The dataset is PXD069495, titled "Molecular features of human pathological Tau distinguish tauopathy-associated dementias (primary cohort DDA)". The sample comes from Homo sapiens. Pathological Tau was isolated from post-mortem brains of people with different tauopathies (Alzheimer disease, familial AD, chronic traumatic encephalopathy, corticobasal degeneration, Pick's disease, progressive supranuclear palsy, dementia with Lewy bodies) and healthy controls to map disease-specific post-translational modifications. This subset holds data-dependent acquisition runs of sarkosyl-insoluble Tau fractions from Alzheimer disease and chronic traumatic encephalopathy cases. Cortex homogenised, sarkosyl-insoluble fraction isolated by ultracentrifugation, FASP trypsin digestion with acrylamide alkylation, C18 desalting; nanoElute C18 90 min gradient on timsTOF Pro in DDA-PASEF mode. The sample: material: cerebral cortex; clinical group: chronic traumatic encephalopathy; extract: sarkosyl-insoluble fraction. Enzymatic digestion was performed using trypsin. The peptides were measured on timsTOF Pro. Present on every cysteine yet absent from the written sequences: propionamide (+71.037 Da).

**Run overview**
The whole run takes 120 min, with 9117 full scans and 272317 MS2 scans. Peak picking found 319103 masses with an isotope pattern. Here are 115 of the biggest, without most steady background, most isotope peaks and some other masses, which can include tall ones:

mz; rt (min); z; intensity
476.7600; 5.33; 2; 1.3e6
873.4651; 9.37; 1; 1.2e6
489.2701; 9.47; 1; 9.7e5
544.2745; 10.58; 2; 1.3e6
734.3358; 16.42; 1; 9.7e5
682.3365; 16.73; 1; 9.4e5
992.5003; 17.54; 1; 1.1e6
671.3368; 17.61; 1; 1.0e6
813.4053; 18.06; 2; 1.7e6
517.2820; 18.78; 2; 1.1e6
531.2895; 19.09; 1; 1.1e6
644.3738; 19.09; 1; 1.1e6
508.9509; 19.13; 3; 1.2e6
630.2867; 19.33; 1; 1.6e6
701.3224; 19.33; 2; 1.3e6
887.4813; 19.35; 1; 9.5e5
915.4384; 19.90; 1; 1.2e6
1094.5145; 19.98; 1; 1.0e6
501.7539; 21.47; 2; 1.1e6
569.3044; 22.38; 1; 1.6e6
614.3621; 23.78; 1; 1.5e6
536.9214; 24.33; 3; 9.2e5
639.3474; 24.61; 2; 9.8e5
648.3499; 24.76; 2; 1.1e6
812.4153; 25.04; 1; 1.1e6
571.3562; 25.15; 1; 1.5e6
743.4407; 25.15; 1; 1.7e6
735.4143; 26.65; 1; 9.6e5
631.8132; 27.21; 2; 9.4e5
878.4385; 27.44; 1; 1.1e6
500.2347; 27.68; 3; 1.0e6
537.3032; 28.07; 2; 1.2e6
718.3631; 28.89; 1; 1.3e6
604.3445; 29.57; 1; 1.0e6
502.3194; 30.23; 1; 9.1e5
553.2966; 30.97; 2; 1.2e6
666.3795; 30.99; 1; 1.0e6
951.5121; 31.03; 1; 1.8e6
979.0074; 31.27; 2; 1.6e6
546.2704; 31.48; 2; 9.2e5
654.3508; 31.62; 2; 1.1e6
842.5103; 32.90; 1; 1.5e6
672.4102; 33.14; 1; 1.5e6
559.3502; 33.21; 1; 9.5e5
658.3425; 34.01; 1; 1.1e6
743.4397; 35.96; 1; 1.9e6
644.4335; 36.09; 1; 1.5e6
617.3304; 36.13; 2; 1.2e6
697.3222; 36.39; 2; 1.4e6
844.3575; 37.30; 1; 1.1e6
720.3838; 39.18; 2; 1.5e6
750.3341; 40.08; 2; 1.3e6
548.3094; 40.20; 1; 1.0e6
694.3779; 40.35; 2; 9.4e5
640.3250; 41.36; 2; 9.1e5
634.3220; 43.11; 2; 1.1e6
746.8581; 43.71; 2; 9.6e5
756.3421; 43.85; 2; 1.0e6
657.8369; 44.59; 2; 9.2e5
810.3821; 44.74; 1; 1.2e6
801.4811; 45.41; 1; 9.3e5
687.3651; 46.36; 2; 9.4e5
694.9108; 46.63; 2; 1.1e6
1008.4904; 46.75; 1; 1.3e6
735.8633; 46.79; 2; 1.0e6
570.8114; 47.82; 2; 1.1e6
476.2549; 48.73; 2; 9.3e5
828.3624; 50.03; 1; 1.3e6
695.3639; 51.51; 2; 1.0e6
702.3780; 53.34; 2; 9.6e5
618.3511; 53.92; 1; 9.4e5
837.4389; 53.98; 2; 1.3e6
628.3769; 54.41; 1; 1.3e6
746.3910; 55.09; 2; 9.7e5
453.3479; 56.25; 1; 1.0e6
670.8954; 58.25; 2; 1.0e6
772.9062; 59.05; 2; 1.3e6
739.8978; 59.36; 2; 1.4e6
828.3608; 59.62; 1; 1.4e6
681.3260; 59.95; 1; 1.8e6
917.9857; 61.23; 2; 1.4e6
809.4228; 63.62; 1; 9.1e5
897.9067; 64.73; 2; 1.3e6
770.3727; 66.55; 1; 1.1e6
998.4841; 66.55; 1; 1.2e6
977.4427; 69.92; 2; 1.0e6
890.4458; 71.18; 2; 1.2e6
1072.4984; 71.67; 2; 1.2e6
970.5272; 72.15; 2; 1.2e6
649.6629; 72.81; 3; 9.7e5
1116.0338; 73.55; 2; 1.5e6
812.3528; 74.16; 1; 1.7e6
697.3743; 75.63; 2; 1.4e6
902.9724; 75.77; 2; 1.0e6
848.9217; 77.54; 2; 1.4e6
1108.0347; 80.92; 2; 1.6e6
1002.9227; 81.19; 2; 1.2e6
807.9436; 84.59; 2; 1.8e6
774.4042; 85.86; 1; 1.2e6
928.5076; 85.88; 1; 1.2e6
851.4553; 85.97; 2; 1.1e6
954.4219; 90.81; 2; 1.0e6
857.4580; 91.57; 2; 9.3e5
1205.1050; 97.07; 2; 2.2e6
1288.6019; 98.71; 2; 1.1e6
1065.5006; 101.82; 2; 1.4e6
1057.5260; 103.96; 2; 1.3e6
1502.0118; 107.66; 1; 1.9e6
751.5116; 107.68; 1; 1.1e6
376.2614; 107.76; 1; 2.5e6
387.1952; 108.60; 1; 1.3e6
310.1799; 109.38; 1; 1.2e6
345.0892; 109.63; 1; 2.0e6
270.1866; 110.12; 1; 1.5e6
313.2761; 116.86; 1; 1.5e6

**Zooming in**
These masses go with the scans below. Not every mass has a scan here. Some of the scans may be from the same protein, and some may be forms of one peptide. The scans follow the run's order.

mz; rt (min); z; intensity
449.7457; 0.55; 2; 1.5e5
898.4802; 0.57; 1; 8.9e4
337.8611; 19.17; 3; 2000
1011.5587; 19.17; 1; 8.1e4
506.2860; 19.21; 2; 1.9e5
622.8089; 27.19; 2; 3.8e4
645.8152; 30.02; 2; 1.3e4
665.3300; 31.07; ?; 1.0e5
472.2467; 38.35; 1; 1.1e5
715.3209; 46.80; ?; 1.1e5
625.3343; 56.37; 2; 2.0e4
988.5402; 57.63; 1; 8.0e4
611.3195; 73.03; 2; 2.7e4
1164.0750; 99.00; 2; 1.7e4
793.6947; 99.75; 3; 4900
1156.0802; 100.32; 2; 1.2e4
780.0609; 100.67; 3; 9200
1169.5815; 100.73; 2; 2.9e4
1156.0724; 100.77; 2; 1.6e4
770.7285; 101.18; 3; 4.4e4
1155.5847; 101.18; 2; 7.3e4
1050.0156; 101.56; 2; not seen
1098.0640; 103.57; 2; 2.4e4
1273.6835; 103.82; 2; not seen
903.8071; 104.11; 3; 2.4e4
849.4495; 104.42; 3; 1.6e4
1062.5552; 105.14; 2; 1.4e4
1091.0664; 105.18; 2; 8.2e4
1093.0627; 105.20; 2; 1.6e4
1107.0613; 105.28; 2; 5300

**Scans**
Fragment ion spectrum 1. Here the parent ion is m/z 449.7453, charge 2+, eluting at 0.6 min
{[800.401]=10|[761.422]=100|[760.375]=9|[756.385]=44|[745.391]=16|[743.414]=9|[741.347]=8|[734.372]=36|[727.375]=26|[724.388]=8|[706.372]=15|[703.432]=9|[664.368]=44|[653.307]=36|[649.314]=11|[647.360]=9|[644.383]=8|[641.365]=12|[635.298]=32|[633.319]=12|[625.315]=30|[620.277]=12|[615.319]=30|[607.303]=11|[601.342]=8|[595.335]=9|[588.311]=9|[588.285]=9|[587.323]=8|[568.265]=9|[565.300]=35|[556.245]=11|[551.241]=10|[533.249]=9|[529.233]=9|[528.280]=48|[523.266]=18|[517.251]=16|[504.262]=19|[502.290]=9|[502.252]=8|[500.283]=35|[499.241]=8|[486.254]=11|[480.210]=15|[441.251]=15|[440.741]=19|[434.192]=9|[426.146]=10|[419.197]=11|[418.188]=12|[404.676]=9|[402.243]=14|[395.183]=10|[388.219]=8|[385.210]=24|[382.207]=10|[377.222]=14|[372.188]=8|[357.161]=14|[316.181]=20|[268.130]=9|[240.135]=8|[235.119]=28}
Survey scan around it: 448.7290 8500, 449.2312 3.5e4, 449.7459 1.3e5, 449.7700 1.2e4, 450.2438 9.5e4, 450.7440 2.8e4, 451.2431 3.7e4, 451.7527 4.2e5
Peak assignments: [(235.12, "b2"), (377.22, "y3"), (385.21, "internal PVST"), (419.20, "internal VSTM"), (440.74, "parent-H2O^2+"), (504.26, "b5-H2O"), (565.30, "y5"), (615.32, "internal PVSTMV"), (625.32, "a6"), (635.30, "b6-H2O"), (653.31, "b6"), (664.37, "y6"), (734.37, "b7-H2O"), (743.41, "y7-H2O"), (761.42, "y7")]
Assignment: HPVSTMVK [very high, 99%]
Source protein: L-lactate dehydrogenase B chain (LDHB, P07195) (or a close relative)

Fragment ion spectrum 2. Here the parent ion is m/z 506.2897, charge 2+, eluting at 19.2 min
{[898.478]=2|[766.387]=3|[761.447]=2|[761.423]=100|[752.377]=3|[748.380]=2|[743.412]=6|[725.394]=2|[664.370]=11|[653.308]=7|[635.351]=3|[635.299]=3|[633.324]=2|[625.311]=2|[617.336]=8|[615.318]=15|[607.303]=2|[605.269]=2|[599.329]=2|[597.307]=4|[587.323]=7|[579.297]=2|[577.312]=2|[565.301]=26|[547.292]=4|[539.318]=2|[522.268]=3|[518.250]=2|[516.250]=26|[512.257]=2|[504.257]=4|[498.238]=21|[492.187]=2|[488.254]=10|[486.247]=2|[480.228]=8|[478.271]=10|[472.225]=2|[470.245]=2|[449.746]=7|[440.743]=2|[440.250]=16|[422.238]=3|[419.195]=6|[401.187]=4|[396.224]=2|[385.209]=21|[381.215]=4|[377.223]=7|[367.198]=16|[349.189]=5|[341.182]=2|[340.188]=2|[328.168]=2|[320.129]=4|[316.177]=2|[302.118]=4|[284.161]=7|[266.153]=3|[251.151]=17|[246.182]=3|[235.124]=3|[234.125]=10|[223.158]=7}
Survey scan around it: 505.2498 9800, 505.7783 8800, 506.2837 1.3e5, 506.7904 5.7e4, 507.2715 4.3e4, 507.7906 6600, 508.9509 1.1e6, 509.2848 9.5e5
Relative to scan 1, this peptide measures about 113.09 Da heavier. Shared peaks include scan 1's y3, y5, y6 and y7. Shifted by that mass: that scan's b6 to 766.39 (b7 here).
Peak assignments: [(223.16, "a2"), (246.18, "y2"), (251.15, "b2"), (266.15, "internal PVS-H2O"), (284.16, "internal PVS"), (302.12, "internal STM-H2O"), (320.13, "internal STM"), (377.22, "y3"), (381.22, "y7^2+"), (385.21, "internal PVST"), (419.20, "internal VSTM"), (440.74, "y8-H2O^2+"), (449.75, "y8^2+"), (478.27, "y4"), (516.25, "internal PVSTM"), (547.29, "y5-H2O"), (565.30, "y5"), (615.32, "internal PVSTMV"), (617.34, "b6-H2O"), (635.35, "b6"), (664.37, "y6"), (743.41, "y7-H2O"), (748.38, "b7-H2O"), (761.42, "y7"), (766.39, "b7"), (898.48, "y8")]
Assignment: IHPVSTMVK [very high, 99%]
Source protein: L-lactate dehydrogenase B chain (LDHB, P07195)

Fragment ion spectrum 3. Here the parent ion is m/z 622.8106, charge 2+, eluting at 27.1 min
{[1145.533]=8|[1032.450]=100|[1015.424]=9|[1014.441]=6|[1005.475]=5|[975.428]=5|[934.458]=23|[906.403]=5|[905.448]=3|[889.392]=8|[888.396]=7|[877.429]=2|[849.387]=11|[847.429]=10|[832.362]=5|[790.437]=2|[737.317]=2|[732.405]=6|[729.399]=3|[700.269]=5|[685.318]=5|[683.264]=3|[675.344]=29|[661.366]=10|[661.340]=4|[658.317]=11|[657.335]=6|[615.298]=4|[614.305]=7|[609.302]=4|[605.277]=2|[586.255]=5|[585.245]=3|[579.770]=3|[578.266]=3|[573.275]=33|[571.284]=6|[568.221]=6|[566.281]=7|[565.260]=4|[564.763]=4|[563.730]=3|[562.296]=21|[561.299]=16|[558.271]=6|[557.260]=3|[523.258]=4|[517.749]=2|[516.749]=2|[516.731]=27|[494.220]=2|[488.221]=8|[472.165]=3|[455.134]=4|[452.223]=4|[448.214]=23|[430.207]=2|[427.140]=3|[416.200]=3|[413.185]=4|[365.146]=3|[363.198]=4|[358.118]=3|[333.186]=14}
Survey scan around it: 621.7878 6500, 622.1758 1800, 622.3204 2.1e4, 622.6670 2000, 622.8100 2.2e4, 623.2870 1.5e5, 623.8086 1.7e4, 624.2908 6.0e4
Peak assignments: [(333.19, "y3"), (358.12, "internal GS[Dehydrated]GC"), (430.21, "y4-H2O"), (448.21, "y4"), (488.22, "y9^2+"), (516.73, "y10^2+"), (561.30, "y5"), (564.76, "y11-NH3^2+"), (565.26, "y11-NH3^2+ M+1"), (573.28, "y11^2+"), (657.34, "y6-H2O"), (658.32, "y6-NH3"), (675.34, "y6"), (832.36, "y7-NH3"), (849.39, "y7"), (888.40, "y8-H2O"), (889.39, "y8-NH3"), (906.40, "y8"), (975.43, "y9"), (1014.44, "y10-H2O"), (1015.42, "y10-NH3"), (1032.45, "y10"), (1145.53, "y11")]
Assignment: VIGS[Dehydrated]GCNLDSAR [high, 90%]
Source protein: L-lactate dehydrogenase B chain (LDHB, P07195) (or a close relative)

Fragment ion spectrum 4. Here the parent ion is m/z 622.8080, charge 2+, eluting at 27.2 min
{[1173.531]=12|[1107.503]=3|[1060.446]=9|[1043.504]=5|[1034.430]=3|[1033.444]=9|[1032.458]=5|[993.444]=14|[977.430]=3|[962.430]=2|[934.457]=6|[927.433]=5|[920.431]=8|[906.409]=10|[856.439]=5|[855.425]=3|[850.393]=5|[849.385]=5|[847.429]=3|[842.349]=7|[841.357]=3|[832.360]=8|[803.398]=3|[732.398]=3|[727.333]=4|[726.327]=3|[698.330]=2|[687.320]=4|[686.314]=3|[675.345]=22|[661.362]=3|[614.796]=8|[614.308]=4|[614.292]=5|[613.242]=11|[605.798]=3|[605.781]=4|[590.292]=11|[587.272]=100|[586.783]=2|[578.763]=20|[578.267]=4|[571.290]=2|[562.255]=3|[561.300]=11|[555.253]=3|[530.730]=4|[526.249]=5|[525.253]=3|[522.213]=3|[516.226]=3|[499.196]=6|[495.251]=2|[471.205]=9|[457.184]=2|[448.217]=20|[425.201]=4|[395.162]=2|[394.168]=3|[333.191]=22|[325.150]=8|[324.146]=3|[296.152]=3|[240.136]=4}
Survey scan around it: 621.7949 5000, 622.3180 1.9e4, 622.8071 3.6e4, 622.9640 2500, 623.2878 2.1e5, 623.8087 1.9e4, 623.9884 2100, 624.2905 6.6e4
Same neutral mass and time as scan 3, whose y3, y4, y5, y6, y7, y8 and y10 recur. So it is probably the same peptide, though this scan can't settle it alone.
Peak assignments: none
Assignment: no peptide assigned

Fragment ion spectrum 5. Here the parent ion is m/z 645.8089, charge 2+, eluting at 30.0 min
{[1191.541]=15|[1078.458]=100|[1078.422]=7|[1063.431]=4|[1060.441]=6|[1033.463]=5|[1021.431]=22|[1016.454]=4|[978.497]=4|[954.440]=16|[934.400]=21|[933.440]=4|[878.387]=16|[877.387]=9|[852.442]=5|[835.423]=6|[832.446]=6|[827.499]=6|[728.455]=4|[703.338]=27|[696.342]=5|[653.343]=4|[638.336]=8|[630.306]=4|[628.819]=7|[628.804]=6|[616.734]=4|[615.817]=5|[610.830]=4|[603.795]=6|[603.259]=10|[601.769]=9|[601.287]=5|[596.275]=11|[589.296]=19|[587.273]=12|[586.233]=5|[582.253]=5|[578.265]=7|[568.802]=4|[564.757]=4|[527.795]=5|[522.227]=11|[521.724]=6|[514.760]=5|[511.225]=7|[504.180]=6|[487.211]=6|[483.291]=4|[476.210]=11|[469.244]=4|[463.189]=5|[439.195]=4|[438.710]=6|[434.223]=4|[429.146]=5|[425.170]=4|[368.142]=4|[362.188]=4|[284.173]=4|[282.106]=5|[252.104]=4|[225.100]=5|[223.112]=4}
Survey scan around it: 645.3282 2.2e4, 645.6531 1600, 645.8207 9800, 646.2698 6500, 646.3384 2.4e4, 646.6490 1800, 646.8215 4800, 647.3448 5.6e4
Against scan 3, this peptide measures about 46.00 Da heavier. Moved by the same mass, divided by the ion's charge: scan 3's y9 to 1021.43, y9^2+ to 511.23, y10 to 1078.46, y11 to 1191.54, y11^2+ to 596.28.
Peak assignments: [(439.20, "y7^2+"), (476.21, "y4"), (511.23, "y9^2+"), (587.27, "y11-H2O^2+"), (589.30, "y5"), (596.28, "y11^2+"), (703.34, "y6"), (877.39, "y7"), (934.40, "y8"), (1021.43, "y9"), (1060.44, "y10-H2O"), (1078.46, "y10"), (1191.54, "y11")]
Assignment: VIGSGCNLDS[Formyl]AR [high, 85%]
Source protein: L-lactate dehydrogenase B chain (LDHB, P07195) (or a close relative)

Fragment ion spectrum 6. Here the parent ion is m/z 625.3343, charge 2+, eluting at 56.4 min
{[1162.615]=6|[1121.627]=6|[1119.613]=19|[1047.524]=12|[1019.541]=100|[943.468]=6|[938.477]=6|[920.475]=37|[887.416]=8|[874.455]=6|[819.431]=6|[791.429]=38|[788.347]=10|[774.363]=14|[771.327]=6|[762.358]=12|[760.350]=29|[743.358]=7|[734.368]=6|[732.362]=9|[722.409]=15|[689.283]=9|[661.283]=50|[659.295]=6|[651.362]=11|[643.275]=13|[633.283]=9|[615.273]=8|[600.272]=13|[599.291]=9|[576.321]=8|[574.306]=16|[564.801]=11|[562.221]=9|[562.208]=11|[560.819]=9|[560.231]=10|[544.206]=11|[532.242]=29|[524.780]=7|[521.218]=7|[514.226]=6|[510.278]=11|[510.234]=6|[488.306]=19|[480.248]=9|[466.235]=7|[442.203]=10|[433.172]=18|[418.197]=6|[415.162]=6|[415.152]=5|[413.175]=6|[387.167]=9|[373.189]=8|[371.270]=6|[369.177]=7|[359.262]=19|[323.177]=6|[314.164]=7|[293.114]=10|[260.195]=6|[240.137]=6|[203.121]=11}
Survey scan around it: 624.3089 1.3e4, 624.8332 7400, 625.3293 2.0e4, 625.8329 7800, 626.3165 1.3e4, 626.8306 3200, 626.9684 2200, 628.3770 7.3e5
Peak assignments: [(203.12, "a2"), (260.20, "y2"), (359.26, "y3"), (369.18, "internal VES[Dehydrated]A"), (433.17, "internal ES[Dehydrated]AY"), (488.31, "y4"), (510.23, "b5-H2O"), (510.28, "y9^2+"), (599.29, "b6"), (651.36, "y5"), (722.41, "y6"), (762.36, "b7"), (791.43, "y7"), (920.48, "y8"), (1019.54, "y9")]
Assignment: MVVES[Dehydrated]AYEVIK [high, 90%]
Source protein: L-lactate dehydrogenase B chain (LDHB, P07195)

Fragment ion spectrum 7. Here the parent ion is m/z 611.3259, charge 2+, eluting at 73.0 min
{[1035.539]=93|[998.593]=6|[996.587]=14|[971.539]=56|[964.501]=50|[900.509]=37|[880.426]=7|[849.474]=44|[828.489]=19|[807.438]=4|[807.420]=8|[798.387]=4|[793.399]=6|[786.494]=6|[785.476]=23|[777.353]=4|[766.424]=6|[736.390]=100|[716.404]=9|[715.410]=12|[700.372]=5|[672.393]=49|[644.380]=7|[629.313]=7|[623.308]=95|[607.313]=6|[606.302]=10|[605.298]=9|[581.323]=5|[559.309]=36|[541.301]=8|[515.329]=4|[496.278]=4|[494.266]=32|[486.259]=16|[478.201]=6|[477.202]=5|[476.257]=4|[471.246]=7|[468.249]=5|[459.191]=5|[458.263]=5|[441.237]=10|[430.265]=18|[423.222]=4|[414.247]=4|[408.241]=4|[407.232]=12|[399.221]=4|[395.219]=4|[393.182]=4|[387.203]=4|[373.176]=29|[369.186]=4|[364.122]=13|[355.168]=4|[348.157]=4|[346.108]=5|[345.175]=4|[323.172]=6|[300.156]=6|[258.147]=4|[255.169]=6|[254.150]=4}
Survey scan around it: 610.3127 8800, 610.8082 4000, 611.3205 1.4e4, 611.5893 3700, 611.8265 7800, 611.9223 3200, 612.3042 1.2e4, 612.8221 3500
Peak assignments: [(258.15, "b3"), (300.16, "internal ADL"), (345.18, "a4"), (348.16, "internal SM[Oxidation]L"), (373.18, "b4"), (407.23, "y3"), (430.27, "y4-CH4SO"), (458.26, "a5"), (468.25, "b5-H2O"), (471.25, "internal DLIE"), (476.26, "y4-H2O"), (477.20, "internal IESM[Oxidation]"), (486.26, "b5"), (494.27, "y4"), (559.31, "y5-CH4SO"), (581.32, "b6-H2O"), (605.30, "y5-H2O"), (623.31, "y5"), (672.39, "y6-CH4SO"), (736.39, "y6"), (785.48, "y7-CH4SO"), (849.47, "y7"), (900.51, "y8-CH4SO"), (964.50, "y8"), (971.54, "y9-CH4SO"), (1035.54, "y9")]
Assignment: SVADLIESM[Oxidation]LK [very high, 99%]
Source protein: L-lactate dehydrogenase B chain (LDHB, P07195)

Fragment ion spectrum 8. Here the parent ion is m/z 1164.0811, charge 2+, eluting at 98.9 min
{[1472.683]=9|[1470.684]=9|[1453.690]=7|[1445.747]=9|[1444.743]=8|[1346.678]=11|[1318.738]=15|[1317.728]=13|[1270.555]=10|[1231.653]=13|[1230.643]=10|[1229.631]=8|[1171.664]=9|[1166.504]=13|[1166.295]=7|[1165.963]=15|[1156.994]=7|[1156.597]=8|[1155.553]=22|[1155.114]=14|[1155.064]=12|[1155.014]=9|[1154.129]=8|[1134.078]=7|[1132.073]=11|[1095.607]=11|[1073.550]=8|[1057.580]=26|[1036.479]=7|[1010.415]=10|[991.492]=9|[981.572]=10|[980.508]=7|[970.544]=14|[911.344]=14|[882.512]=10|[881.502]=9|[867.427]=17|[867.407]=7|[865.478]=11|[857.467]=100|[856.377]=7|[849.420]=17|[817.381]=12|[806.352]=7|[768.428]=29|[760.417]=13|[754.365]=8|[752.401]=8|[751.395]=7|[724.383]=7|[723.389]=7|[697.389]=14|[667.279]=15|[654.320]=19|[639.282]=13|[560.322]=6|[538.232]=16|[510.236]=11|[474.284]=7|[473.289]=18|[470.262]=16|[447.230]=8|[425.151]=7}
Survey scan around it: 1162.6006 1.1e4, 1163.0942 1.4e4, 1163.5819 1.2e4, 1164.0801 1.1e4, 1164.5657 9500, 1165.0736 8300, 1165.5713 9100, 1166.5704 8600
Peak assignments: [(425.15, "b4"), (473.29, "y4"), (510.24, "a5"), (538.23, "b5"), (639.28, "a6"), (667.28, "b6"), (760.42, "y6"), (857.47, "y7"), (911.34, "b8"), (970.54, "y8"), (980.51, "y17^2+"), (1010.42, "b9"), (1057.58, "y9"), (1132.07, "parent-CH4SO^2+"), (1155.06, "parent-H2O^2+"), (1155.55, "parent-NH3^2+"), (1270.56, "b11"), (1317.73, "y11"), (1318.74, "y11 M+1"), (1470.68, "b13")]
Assignment: GM[Oxidation]YGIEN[Deamidated]EVFLSLPCILNAR [high, 95%]
Source protein: L-lactate dehydrogenase B chain (LDHB, P07195)

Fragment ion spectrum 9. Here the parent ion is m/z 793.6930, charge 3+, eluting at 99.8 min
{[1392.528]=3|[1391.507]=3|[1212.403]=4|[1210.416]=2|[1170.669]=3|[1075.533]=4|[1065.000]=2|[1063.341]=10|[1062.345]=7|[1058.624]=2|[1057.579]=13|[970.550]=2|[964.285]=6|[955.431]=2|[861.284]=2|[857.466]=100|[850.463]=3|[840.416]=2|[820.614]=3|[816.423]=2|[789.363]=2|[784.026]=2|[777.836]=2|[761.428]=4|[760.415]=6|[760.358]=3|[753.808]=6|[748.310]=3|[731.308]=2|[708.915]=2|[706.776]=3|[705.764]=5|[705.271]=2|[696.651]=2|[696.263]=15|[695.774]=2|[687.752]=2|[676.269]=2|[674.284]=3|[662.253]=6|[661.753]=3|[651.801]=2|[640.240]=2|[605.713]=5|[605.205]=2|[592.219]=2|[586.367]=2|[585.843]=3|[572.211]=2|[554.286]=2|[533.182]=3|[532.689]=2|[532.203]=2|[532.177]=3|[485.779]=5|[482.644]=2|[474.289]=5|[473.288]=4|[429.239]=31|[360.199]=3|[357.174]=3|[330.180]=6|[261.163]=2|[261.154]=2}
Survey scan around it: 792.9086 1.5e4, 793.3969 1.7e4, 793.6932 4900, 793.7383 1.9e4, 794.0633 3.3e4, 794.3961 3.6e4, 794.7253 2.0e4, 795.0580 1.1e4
Against scan 8, this peptide measures about 51.91 Da heavier. Recurring here: scan 8's y4, y6, y7, y8 and y9. Moved by the same mass: that scan's b9 to 1062.35.
Peak assignments: [(360.20, "y3"), (429.24, "y7^2+"), (473.29, "y4"), (485.78, "y8^2+"), (585.84, "y10^2+"), (586.37, "y5"), (708.92, "y12^2+"), (760.42, "y6"), (857.47, "y7"), (970.55, "y8"), (1057.58, "y9"), (1062.35, "b9"), (1170.67, "y10"), (1391.51, "b12-H2O")]
Assignment: GM[Oxidation]YGIENEVFLSLPCILNAR with an iron(III) ion in place of three protons (+52.911 Da); the site is not settled [high, 90%]
Source protein: L-lactate dehydrogenase B chain (LDHB, P07195)

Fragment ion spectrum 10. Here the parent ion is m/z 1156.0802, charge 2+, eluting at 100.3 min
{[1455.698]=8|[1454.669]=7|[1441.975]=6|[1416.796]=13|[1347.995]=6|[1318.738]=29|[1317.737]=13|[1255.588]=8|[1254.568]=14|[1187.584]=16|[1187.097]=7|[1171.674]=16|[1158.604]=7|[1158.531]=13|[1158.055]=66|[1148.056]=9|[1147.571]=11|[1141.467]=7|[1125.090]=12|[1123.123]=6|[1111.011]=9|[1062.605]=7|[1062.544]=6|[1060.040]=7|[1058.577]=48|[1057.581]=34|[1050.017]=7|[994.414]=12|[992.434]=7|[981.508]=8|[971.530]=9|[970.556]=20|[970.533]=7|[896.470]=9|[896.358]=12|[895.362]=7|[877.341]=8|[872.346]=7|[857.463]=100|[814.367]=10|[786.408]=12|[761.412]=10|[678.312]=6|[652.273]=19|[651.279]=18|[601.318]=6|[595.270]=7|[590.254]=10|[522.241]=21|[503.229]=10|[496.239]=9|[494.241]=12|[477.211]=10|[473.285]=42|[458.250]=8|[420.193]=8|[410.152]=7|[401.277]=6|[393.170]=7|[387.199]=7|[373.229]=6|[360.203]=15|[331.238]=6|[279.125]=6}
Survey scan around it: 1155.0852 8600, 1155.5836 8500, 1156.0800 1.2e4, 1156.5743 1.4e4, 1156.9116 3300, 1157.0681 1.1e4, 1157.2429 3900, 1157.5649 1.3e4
Compared with scan 8, this peptide measures about 16.00 Da lighter. Shared peaks include that scan's y4, y7, y8, y9 and y11. Shifted by that mass: scan 8's b5 to 522.24, b6 to 651.28, b8 to 895.36, b9 to 994.41, b11 to 1254.57.
Peak assignments: [(360.20, "y3"), (473.29, "y4"), (494.24, "a5"), (522.24, "b5"), (651.28, "b6"), (857.46, "y7"), (877.34, "b8-H2O"), (895.36, "b8"), (970.56, "y8"), (994.41, "b9"), (1057.58, "y9"), (1141.47, "b10"), (1147.57, "parent-NH3^2+"), (1254.57, "b11"), (1317.74, "y11"), (1416.80, "y12"), (1454.67, "b13")]
Assignment: GMYGIEN[Deamidated]EVFLSLPCILNAR [high, 95%]
Source protein: L-lactate dehydrogenase B chain (LDHB, P07195)

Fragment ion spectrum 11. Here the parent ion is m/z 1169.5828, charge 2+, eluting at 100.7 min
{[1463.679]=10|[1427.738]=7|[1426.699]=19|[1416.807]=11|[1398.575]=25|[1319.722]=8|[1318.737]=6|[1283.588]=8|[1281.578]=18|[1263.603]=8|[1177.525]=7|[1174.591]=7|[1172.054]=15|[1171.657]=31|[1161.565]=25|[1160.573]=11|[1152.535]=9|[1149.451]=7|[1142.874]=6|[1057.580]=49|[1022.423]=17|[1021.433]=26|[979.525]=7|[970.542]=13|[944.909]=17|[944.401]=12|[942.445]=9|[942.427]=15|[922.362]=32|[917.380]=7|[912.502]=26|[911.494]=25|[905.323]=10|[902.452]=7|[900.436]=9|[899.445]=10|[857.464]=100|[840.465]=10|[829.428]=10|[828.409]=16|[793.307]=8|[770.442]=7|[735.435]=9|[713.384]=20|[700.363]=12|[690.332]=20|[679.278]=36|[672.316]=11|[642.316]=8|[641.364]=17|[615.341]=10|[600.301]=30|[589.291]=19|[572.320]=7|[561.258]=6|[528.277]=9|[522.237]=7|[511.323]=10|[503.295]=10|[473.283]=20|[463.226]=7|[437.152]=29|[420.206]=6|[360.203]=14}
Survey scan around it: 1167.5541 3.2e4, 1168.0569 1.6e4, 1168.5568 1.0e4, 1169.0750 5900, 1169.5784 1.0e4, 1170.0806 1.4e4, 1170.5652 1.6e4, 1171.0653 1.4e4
Compared with scan 10, the neutral mass is about 27.01 Da heavier. Recurring here: that scan's y3, y4, y7, y8, y9 and y12. Shifted by that mass: scan 10's b8 to 922.36, b9 to 1021.43, b11 to 1281.58.
Peak assignments: [(360.20, "y3"), (437.15, "b4"), (473.28, "y4"), (679.28, "b6"), (793.31, "b7"), (857.46, "y7"), (905.32, "b8-NH3"), (922.36, "b8"), (970.54, "y8"), (1021.43, "b9"), (1057.58, "y9"), (1160.57, "parent-H2O^2+"), (1281.58, "b11"), (1416.81, "y12"), (1463.68, "b13-H2O")]
Assignment: [Formyl]-GMYGIENEVFLSLPCILNAR [high, 85%]
Source protein: L-lactate dehydrogenase B chain (LDHB, P07195)

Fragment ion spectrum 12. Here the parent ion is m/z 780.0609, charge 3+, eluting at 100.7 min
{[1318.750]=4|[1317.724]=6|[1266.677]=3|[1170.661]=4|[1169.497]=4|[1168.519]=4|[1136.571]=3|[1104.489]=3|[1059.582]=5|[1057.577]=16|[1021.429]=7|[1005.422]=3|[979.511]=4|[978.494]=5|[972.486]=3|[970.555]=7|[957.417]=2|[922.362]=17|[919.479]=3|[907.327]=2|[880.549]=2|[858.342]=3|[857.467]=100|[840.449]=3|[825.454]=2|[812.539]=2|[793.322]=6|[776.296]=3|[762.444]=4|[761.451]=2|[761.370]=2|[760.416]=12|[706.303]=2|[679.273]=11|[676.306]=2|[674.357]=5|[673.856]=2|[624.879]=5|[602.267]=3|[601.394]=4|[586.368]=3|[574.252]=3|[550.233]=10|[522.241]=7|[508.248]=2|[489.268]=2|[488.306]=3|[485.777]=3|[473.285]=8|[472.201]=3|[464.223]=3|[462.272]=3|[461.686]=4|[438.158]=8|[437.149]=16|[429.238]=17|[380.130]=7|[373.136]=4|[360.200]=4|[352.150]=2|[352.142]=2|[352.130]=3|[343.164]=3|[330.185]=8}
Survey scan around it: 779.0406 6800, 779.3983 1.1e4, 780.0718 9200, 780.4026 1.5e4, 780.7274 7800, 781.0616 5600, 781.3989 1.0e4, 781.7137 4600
Same neutral mass as scan 11, in a different charge state and at about the same time. Shared peaks include that scan's b7, b8, b9, y3, y4, y7, y8 and y9.
Peak assignments: [(343.16, "internal NEV"), (352.13, "a3"), (360.20, "y3"), (373.14, "internal ENE"), (380.13, "b3"), (429.24, "y7^2+"), (437.15, "b4"), (472.20, "internal ENEV"), (473.29, "y4"), (485.78, "y8^2+"), (489.27, "internal EVFL"), (522.24, "a5"), (550.23, "b5"), (586.37, "y5"), (679.27, "b6"), (760.42, "y6"), (776.30, "b7-NH3"), (793.32, "b7"), (840.45, "y7-NH3"), (857.47, "y7"), (922.36, "b8"), (970.56, "y8"), (1021.43, "b9"), (1057.58, "y9"), (1168.52, "b10"), (1170.66, "y10"), (1317.72, "y11")]
Assignment: [Formyl]-GMYGIENEVFLSLPCILNAR [high, 90%]
Source protein: L-lactate dehydrogenase B chain (LDHB, P07195)

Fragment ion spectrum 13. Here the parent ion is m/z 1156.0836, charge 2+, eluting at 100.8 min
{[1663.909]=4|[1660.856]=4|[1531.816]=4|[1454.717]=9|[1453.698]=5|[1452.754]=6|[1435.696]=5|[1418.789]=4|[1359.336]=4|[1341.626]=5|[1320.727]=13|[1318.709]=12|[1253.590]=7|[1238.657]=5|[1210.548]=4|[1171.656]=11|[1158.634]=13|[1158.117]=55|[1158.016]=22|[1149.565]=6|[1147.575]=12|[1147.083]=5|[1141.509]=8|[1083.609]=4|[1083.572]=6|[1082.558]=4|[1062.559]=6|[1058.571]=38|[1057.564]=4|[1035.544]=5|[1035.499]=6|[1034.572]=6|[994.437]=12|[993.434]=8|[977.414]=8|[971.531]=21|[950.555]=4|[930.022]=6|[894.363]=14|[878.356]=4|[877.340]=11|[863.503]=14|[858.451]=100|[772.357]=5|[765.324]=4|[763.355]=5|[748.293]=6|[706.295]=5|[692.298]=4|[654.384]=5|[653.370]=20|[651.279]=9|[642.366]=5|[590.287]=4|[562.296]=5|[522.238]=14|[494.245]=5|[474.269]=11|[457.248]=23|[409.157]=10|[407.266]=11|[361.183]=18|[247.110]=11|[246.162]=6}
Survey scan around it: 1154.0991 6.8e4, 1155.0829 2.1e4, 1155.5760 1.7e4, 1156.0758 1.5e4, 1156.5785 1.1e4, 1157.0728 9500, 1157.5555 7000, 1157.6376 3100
Compared with scan 8, the neutral mass is about 16.00 Da lighter. Shifted by that mass: that scan's b4 to 409.16, b5 to 522.24, b6 to 651.28.
Peak assignments: [(361.18, "y3"), (409.16, "b4"), (457.25, "y4-NH3"), (474.27, "y4"), (494.25, "a5"), (522.24, "b5"), (651.28, "b6"), (748.29, "b7-NH3"), (765.32, "b7"), (858.45, "y7"), (877.34, "b8-NH3"), (894.36, "b8"), (971.53, "y8"), (993.43, "b9"), (1058.57, "y9"), (1147.08, "parent-H2O^2+"), (1147.58, "parent-NH3^2+"), (1171.66, "y10"), (1253.59, "b11"), (1318.71, "y11"), (1435.70, "b13-H2O"), (1453.70, "b13"), (1660.86, "y14")]
Assignment: GMYGIENEVFLSLPCILN[Deamidated]AR [very high, 98%]
Source protein: L-lactate dehydrogenase B chain (LDHB, P07195)

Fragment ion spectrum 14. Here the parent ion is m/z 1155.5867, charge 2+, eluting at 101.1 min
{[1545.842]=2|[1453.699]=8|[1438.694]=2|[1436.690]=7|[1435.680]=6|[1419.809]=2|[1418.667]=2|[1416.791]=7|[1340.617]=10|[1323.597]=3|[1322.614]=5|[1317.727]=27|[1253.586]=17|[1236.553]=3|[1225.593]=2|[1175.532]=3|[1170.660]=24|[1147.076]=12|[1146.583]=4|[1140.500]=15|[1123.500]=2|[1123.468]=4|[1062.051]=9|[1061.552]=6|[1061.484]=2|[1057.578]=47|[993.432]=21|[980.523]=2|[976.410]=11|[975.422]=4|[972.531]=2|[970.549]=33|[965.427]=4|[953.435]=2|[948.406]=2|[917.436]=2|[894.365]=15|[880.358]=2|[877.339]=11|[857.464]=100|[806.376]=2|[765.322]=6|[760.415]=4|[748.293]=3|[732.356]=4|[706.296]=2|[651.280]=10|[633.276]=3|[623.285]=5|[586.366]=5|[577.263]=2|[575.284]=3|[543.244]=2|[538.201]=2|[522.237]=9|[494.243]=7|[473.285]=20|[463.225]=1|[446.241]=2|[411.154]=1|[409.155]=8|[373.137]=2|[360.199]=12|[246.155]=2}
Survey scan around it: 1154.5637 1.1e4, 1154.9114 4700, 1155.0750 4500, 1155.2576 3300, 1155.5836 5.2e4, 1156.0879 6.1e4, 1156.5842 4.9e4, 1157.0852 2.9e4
Relative to scan 10, this peptide measures about 0.99 Da lighter. Shared peaks include that scan's b6, y3, y4, y7, y8, y9, y11 and y12. Moved by the same mass: scan 10's b8 to 894.37, b9 to 993.43, b10 to 1140.50, b11 to 1253.59, b13 to 1453.70.
Peak assignments: [(246.16, "y2"), (360.20, "y3"), (373.14, "internal ENE"), (409.16, "b4"), (473.29, "y4"), (494.24, "a5"), (522.24, "b5"), (586.37, "y5"), (623.29, "a6"), (651.28, "b6"), (748.29, "b7-NH3"), (760.42, "y6"), (765.32, "b7"), (857.46, "y7"), (877.34, "b8-NH3"), (894.37, "b8"), (970.55, "y8"), (975.42, "b9-H2O"), (976.41, "b9-NH3"), (993.43, "b9"), (1057.58, "y9"), (1061.55, "y18^2+"), (1062.05, "y18^2+ M+1"), (1123.47, "b10-NH3"), (1140.50, "b10"), (1146.58, "parent-H2O^2+"), (1147.08, "parent-NH3^2+"), (1170.66, "y10"), (1225.59, "a11"), (1236.55, "b11-NH3"), (1253.59, "b11"), (1317.73, "y11"), (1322.61, "b12-H2O"), (1323.60, "b12-NH3"), (1340.62, "b12"), (1416.79, "y12"), (1435.68, "b13-H2O"), (1436.69, "b13-H2O M+1"), (1453.70, "b13"), (1545.84, "y13")]
Assignment: GMYGIENEVFLSLPCILNAR [very high, 99%]
Source protein: L-lactate dehydrogenase B chain (LDHB, P07195)

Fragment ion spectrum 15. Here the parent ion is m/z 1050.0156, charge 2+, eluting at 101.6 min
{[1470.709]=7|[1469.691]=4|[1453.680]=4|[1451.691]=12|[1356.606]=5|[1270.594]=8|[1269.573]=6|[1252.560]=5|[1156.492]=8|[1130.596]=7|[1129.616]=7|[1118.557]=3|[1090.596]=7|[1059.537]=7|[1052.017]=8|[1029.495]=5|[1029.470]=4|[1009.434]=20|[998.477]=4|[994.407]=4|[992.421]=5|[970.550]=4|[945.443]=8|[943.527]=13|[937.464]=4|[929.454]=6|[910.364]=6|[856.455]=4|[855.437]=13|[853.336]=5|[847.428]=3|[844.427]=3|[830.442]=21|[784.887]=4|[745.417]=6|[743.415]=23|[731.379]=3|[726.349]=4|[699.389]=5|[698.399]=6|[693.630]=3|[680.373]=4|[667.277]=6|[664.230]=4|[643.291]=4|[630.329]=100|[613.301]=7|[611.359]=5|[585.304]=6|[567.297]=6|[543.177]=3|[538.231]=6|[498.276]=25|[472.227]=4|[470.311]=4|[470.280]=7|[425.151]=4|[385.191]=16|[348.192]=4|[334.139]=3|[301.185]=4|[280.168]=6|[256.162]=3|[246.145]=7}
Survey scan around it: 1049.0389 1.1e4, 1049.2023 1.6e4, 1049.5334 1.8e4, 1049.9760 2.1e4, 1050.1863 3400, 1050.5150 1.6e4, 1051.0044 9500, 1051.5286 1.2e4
Compared with scan 8, this peptide measures about 228.13 Da lighter. Shared peaks include scan 8's b4, b5 and b6.
Peak assignments: [(246.15, "y2"), (348.19, "internal FLS"), (385.19, "internal LPC"), (425.15, "b4"), (498.28, "internal LPCI"), (538.23, "b5"), (613.30, "y5-NH3"), (630.33, "y5"), (667.28, "b6"), (743.42, "y6"), (830.44, "y7"), (910.36, "b8"), (943.53, "y8"), (992.42, "b9-NH3"), (1009.43, "b9"), (1090.60, "y9"), (1156.49, "b10"), (1252.56, "b11-NH3"), (1269.57, "b11"), (1356.61, "b12"), (1451.69, "b13-H2O"), (1469.69, "b13")]
Assignment: GM[Oxidation]YGIENEVFLSLPCILN [very high, 99%]
Source protein: L-lactate dehydrogenase B chain (LDHB, P07195)

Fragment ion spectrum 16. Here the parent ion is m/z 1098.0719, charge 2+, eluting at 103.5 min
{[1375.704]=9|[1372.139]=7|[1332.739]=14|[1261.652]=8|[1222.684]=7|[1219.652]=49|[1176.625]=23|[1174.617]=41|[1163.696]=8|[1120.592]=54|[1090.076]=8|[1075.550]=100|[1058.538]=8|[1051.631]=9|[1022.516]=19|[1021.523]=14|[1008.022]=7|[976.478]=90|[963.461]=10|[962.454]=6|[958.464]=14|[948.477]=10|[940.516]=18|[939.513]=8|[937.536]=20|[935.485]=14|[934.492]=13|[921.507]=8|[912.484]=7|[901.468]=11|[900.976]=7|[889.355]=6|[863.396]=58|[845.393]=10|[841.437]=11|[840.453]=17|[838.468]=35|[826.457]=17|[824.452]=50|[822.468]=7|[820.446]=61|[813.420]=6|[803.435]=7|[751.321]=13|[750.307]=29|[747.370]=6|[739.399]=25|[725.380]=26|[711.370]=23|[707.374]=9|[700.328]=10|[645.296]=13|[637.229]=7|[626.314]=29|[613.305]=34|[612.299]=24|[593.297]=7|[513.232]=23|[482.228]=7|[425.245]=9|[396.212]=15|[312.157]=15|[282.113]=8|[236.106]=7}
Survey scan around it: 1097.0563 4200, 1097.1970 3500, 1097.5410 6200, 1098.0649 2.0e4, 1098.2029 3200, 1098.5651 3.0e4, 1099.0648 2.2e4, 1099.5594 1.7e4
Peak assignments: [(312.16, "internal PVD"), (396.21, "y3"), (613.31, "internal PDCII"), (637.23, "b5"), (750.31, "b6"), (820.45, "y7"), (845.39, "b7-H2O"), (863.40, "b7"), (934.49, "y8"), (958.46, "b8-H2O"), (976.48, "b8"), (1021.52, "y9"), (1075.55, "b9"), (1120.59, "y10"), (1174.62, "b10"), (1219.65, "y11"), (1261.65, "b11"), (1332.74, "y12"), (1375.70, "b12")]
Assignment: YSPDCIIIVVSNPVDILTY [very high, 99%]
Source protein: L-lactate dehydrogenase B chain (LDHB, P07195)

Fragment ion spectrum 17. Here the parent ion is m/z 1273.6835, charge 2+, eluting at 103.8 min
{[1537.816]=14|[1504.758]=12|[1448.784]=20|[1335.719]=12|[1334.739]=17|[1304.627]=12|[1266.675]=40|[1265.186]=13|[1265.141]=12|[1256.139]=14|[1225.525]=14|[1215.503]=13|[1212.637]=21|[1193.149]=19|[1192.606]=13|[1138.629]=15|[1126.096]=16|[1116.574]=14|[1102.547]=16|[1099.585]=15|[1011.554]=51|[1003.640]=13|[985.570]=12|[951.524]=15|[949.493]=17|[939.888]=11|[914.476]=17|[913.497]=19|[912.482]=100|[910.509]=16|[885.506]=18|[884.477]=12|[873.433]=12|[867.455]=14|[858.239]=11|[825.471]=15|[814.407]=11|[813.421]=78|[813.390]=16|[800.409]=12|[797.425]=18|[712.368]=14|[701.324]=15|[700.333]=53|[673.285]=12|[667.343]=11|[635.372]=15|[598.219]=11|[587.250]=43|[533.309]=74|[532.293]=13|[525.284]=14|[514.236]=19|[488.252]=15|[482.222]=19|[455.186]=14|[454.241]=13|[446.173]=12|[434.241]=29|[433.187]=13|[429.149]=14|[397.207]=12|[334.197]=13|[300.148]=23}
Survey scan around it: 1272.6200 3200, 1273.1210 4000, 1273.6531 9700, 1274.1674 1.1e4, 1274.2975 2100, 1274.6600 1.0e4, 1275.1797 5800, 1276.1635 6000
Peak assignments: [(434.24, "y3"), (533.31, "y4"), (587.25, "b5"), (700.33, "b6"), (797.43, "y6"), (813.42, "b7"), (910.51, "y7"), (912.48, "b8"), (1011.55, "b9"), (1138.63, "y9"), (1212.64, "b11"), (1265.19, "parent-NH3^2+"), (1334.74, "y11"), (1448.78, "y12")]
Assignment: SPDCIIIVVSNPVDILTYVTWK [high, 95%]
Source protein: L-lactate dehydrogenase B chain (LDHB, P07195)

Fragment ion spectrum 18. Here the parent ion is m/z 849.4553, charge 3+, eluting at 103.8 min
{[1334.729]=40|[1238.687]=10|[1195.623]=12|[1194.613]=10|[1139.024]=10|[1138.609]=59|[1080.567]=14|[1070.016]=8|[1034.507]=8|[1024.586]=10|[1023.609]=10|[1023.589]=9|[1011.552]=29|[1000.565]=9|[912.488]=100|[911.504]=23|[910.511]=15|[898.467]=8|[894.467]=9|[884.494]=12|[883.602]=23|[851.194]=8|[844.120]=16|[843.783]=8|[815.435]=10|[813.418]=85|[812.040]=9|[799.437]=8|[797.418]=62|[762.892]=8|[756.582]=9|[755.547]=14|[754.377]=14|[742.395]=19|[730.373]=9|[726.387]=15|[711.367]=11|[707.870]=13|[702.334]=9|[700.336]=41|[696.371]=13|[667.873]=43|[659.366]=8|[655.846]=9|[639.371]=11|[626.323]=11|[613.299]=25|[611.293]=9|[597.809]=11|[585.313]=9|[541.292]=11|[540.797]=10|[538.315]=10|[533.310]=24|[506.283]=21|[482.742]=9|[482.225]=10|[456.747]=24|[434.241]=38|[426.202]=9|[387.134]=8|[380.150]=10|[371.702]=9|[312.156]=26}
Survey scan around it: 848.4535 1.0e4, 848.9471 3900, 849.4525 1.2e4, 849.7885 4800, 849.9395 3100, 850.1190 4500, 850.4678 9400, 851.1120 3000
Same neutral mass as scan 17, in a different charge state and at about the same time. Recurring here: scan 17's b8, b9, y3, y4, y6, y7, y9 and y11.
Peak assignments: [(312.16, "internal PVD"), (387.13, "internal PDC"), (426.20, "internal NPVD"), (434.24, "y3"), (533.31, "y4"), (613.30, "internal PDCII"), (639.37, "internal PVDILT"), (659.37, "y11-NH3^2+"), (667.87, "y11^2+"), (696.37, "y5"), (700.34, "b6"), (726.39, "internal PDCIII"), (797.42, "y6"), (813.42, "b7"), (843.78, "parent-NH3^3+"), (844.12, "parent-NH3^3+ M+1"), (884.49, "a8"), (910.51, "y7"), (912.49, "b8"), (1011.55, "b9"), (1023.59, "y8"), (1024.59, "y8 M+1"), (1080.57, "b10-H2O"), (1138.61, "y9"), (1194.61, "b11-H2O"), (1195.62, "b11-H2O M+1"), (1334.73, "y11")]
Assignment: SPDCIIIVVSNPVDILTYVTWK [very high, 99%]
Source protein: L-lactate dehydrogenase B chain (LDHB, P07195)

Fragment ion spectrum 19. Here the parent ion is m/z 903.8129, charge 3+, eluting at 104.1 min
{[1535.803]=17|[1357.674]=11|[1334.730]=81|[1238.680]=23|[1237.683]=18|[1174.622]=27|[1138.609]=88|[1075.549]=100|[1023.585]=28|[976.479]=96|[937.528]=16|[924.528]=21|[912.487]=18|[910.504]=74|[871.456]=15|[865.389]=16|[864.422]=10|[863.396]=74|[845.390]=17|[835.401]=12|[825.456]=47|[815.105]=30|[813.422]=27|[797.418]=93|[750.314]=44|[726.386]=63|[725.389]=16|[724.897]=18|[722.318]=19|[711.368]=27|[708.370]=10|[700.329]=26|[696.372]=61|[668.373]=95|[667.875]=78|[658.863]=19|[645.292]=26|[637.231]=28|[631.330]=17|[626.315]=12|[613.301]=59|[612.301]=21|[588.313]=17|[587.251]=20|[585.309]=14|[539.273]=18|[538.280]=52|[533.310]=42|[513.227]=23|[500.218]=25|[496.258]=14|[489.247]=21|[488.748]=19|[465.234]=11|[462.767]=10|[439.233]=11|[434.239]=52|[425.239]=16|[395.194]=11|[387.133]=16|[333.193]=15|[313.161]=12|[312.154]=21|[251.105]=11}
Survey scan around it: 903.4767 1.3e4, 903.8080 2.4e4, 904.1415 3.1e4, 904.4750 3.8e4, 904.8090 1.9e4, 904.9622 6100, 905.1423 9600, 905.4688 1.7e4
Relative to scan 17, the neutral mass is about 163.06 Da heavier. The peaks in common include scan 17's y3, y4, y6, y7, y9 and y11. Shifted by that mass: that scan's b5 to 750.31 (b6 here), b6 to 863.40 (b7 here), b7 to 976.48 (b8 here), b8 to 1075.55 (b9 here), b9 to 1174.62 (b10 here).
Peak assignments: [(251.11, "b2"), (312.15, "internal PVD"), (333.19, "y2"), (387.13, "internal PDC"), (425.24, "internal PVDI"), (434.24, "y3"), (465.23, "internal TYVT"), (500.22, "internal PDCI"), (533.31, "y4"), (613.30, "internal PDCII"), (637.23, "b5"), (658.86, "y11-H2O^2+"), (667.88, "y11^2+"), (668.37, "y11^2+ M+1"), (696.37, "y5"), (722.32, "a6"), (724.90, "y12^2+"), (726.39, "internal PDCIII"), (750.31, "b6"), (797.42, "y6"), (835.40, "a7"), (845.39, "b7-H2O"), (863.40, "b7"), (910.50, "y7"), (976.48, "b8"), (1023.59, "y8"), (1075.55, "b9"), (1138.61, "y9"), (1174.62, "b10"), (1237.68, "y10"), (1238.68, "y10 M+1"), (1334.73, "y11"), (1357.67, "b12-H2O"), (1535.80, "y13")]
Assignment: YSPDCIIIVVSNPVDILTYVTWK [very high, 99%]
Source protein: L-lactate dehydrogenase B chain (LDHB, P07195)

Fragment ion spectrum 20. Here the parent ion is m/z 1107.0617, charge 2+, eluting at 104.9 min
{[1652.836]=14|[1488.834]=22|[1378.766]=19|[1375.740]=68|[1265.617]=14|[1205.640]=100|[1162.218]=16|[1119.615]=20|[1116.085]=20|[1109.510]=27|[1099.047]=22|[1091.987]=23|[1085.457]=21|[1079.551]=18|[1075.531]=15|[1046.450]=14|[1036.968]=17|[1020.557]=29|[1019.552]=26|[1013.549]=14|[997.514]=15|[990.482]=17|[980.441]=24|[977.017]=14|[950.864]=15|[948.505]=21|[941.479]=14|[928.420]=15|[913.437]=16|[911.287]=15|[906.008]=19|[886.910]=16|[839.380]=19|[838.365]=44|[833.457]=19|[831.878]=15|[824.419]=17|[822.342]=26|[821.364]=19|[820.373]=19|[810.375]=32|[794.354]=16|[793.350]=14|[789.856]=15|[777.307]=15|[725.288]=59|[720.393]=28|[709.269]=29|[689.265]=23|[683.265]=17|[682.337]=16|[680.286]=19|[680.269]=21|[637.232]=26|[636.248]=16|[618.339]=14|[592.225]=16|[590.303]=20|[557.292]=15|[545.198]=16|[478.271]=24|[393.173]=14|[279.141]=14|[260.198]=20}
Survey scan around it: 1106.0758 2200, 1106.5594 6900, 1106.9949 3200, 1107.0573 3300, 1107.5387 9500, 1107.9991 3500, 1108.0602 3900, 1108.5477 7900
Peak assignments: [(260.20, "y2"), (478.27, "y4"), (636.25, "b5-H2O"), (637.23, "b5-NH3"), (720.39, "y6"), (725.29, "b6"), (810.38, "a7"), (820.37, "b7-H2O"), (838.37, "b7"), (948.51, "y8"), (990.48, "b9-H2O"), (1019.55, "y9"), (1020.56, "y9 M+1"), (1205.64, "y11"), (1265.62, "b12"), (1375.74, "y13"), (1488.83, "y14")]
Assignment: GYTNW[Dioxidation]AIGLSVADLIESMLK [very low, 35%]
Source protein: L-lactate dehydrogenase B chain (LDHB, P07195), if the peptide is right

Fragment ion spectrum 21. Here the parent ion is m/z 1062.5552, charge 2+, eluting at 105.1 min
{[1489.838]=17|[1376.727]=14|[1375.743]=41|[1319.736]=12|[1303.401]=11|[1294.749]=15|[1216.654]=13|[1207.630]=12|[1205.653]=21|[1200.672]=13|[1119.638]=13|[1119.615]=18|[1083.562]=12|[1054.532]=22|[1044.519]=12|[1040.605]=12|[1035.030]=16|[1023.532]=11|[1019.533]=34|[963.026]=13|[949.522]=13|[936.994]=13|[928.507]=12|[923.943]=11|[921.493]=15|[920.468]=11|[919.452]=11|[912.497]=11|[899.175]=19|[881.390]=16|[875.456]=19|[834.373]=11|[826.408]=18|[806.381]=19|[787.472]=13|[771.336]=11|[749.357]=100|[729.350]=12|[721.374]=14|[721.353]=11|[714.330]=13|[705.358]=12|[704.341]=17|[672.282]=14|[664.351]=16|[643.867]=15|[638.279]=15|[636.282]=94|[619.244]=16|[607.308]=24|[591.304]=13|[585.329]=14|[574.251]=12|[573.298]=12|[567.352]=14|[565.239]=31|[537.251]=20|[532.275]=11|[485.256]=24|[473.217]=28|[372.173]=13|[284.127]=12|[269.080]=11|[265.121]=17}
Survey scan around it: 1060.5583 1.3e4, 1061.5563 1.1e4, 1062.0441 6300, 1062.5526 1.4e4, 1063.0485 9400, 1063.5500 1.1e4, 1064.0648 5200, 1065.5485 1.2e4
Peak assignments: [(265.12, "b2"), (565.24, "b4"), (607.31, "y5"), (619.24, "b5-NH3"), (636.28, "b5"), (749.36, "b6"), (806.38, "b7"), (919.45, "b8"), (921.49, "y17-H2O^2+"), (1019.53, "y9"), (1205.65, "y11"), (1375.74, "y13")]
Assignment: YTNWAIGLSVADLIESMLK [moderate, 75%]
Source protein: L-lactate dehydrogenase B chain (LDHB, P07195), if the peptide is right

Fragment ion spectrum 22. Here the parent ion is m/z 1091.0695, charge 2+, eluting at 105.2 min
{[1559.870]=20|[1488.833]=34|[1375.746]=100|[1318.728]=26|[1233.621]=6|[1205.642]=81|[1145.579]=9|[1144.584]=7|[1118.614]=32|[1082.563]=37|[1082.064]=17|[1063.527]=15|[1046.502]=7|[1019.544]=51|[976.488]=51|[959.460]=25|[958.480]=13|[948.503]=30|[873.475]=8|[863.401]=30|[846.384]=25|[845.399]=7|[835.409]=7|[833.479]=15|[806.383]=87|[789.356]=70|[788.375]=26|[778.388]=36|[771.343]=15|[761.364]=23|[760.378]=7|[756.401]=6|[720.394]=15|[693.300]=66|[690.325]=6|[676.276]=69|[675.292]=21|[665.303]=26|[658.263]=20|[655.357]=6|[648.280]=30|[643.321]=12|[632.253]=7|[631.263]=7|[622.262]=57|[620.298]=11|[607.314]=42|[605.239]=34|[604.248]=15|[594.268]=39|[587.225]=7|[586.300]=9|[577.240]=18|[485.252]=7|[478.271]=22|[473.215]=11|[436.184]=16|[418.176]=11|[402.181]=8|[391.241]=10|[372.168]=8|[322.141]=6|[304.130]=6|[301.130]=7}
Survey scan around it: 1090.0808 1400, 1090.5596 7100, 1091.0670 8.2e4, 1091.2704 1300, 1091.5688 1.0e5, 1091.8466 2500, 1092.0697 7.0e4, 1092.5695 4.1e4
Peak assignments: [(301.13, "internal NW"), (304.13, "b3-H2O"), (322.14, "b3"), (372.17, "internal NWA"), (391.24, "y3"), (418.18, "b4-H2O"), (436.18, "b4"), (473.22, "internal TNWA"), (478.27, "y4"), (485.25, "internal NWAI"), (594.27, "a5"), (604.25, "b5-H2O"), (605.24, "b5-NH3"), (607.31, "y5"), (622.26, "b5"), (665.30, "a6"), (675.29, "b6-H2O"), (676.28, "b6-NH3"), (693.30, "b6"), (720.39, "y6"), (778.39, "a7"), (788.38, "b7-H2O"), (789.36, "b7-NH3"), (806.38, "b7"), (833.48, "y7"), (835.41, "a8"), (845.40, "b8-H2O"), (846.38, "b8-NH3"), (863.40, "b8"), (873.48, "y16^2+"), (948.50, "y8"), (958.48, "b9-H2O"), (959.46, "b9-NH3"), (976.49, "b9"), (1019.54, "y9"), (1046.50, "b10-NH3"), (1063.53, "b10"), (1082.06, "parent-H2O^2+"), (1082.56, "parent-NH3^2+"), (1118.61, "y10"), (1144.58, "b11-H2O"), (1145.58, "b11-NH3"), (1205.64, "y11"), (1233.62, "b12"), (1318.73, "y12"), (1375.75, "y13"), (1488.83, "y14"), (1559.87, "y15")]
Assignment: GYTNWAIGLSVADLIESMLK [very high, 99%]
Source protein: L-lactate dehydrogenase B chain (LDHB, P07195)

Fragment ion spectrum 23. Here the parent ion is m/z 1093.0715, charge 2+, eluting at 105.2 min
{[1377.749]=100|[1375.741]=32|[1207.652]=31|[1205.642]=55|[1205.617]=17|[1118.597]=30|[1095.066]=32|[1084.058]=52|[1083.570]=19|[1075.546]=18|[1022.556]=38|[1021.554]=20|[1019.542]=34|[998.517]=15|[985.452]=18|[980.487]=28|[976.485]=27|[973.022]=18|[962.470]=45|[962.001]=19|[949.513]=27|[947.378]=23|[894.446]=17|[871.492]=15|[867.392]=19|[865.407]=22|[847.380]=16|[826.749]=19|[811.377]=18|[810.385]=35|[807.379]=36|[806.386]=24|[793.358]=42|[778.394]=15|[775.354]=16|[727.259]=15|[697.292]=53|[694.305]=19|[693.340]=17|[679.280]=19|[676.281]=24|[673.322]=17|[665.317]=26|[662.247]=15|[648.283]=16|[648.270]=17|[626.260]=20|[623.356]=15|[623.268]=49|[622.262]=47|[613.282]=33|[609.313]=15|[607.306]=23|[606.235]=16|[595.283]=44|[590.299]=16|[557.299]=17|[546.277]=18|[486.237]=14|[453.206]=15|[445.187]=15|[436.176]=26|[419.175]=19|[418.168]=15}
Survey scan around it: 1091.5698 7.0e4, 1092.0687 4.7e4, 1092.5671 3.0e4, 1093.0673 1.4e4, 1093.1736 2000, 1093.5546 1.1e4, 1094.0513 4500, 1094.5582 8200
Peak assignments: [(418.17, "b4-H2O"), (436.18, "b4"), (607.31, "y5"), (626.26, "b5"), (679.28, "b6-H2O"), (697.29, "b6"), (793.36, "b7-NH3"), (810.39, "b7"), (867.39, "b8"), (962.47, "b9-H2O"), (980.49, "b9"), (1019.54, "y9"), (1084.06, "parent-H2O^2+"), (1118.60, "y10"), (1205.64, "y11"), (1375.74, "y13")]
Assignment: GYTNW[Trp->Kynurenin]AIGLSVADLIESMLK [very low, 35%]
Source protein: L-lactate dehydrogenase B chain (LDHB, P07195), if the peptide is right

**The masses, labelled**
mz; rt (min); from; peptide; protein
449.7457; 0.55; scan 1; HPVSTMVK; LDHB (or a close relative)
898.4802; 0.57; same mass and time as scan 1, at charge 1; HPVSTMVK; LDHB (or a close relative)
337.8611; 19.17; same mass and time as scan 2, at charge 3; IHPVSTMVK; LDHB
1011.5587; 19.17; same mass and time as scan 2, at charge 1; IHPVSTMVK; LDHB
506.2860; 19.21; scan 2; IHPVSTMVK; LDHB
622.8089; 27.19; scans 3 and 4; VIGS[Dehydrated]GCNLDSAR; LDHB (or a close relative)
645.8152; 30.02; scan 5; VIGSGCNLDS[Formyl]AR; LDHB (or a close relative)
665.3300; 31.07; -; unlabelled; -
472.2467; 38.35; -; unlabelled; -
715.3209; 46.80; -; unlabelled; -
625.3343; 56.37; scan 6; MVVES[Dehydrated]AYEVIK; LDHB
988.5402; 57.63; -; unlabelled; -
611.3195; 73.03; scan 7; SVADLIESM[Oxidation]LK; LDHB
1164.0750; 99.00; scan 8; GM[Oxidation]YGIEN[Deamidated]EVFLSLPCILNAR; LDHB
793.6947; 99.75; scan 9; GM[Oxidation]YGIENEVFLSLPCILNAR and an iron(III) ion in place of three protons (+52.911 Da), position not fixed by the fragments; LDHB
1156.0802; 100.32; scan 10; GMYGIEN[Deamidated]EVFLSLPCILNAR; LDHB
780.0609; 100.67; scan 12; [Formyl]-GMYGIENEVFLSLPCILNAR; LDHB
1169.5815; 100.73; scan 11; [Formyl]-GMYGIENEVFLSLPCILNAR; LDHB
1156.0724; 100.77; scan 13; GMYGIENEVFLSLPCILN[Deamidated]AR; LDHB
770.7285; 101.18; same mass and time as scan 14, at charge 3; GMYGIENEVFLSLPCILNAR; LDHB
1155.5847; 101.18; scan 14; GMYGIENEVFLSLPCILNAR; LDHB
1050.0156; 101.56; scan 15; GM[Oxidation]YGIENEVFLSLPCILN; LDHB
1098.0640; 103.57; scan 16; YSPDCIIIVVSNPVDILTY; LDHB
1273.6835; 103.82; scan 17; SPDCIIIVVSNPVDILTYVTWK; LDHB
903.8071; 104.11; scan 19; YSPDCIIIVVSNPVDILTYVTWK; LDHB
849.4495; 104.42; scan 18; SPDCIIIVVSNPVDILTYVTWK; LDHB
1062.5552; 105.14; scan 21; YTNWAIGLSVADLIESMLK (uncertain); LDHB, if the peptide is right
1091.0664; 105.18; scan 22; GYTNWAIGLSVADLIESMLK; LDHB
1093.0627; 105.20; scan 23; GYTNW[Trp->Kynurenin]AIGLSVADLIESMLK (only a guess); LDHB, if the peptide is right
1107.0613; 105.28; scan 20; GYTNW[Dioxidation]AIGLSVADLIESMLK (only a guess); LDHB, if the peptide is right

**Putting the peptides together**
- Scans 1, 2, 3, 5, 6, 7, 8, 9, 10, 11, 12, 13, 14, 15, 16, 17, 18, 19 and 22: 11 peptides of L-lactate dehydrogenase B chain (LDHB, P07195). These scans cover residues 128-150, 159-170, 234-244, 247-266 and 271-299 of its 334 residues. 2 of the peptides could also come from a close relative. Scans 20, 21 and 23 may belong here too.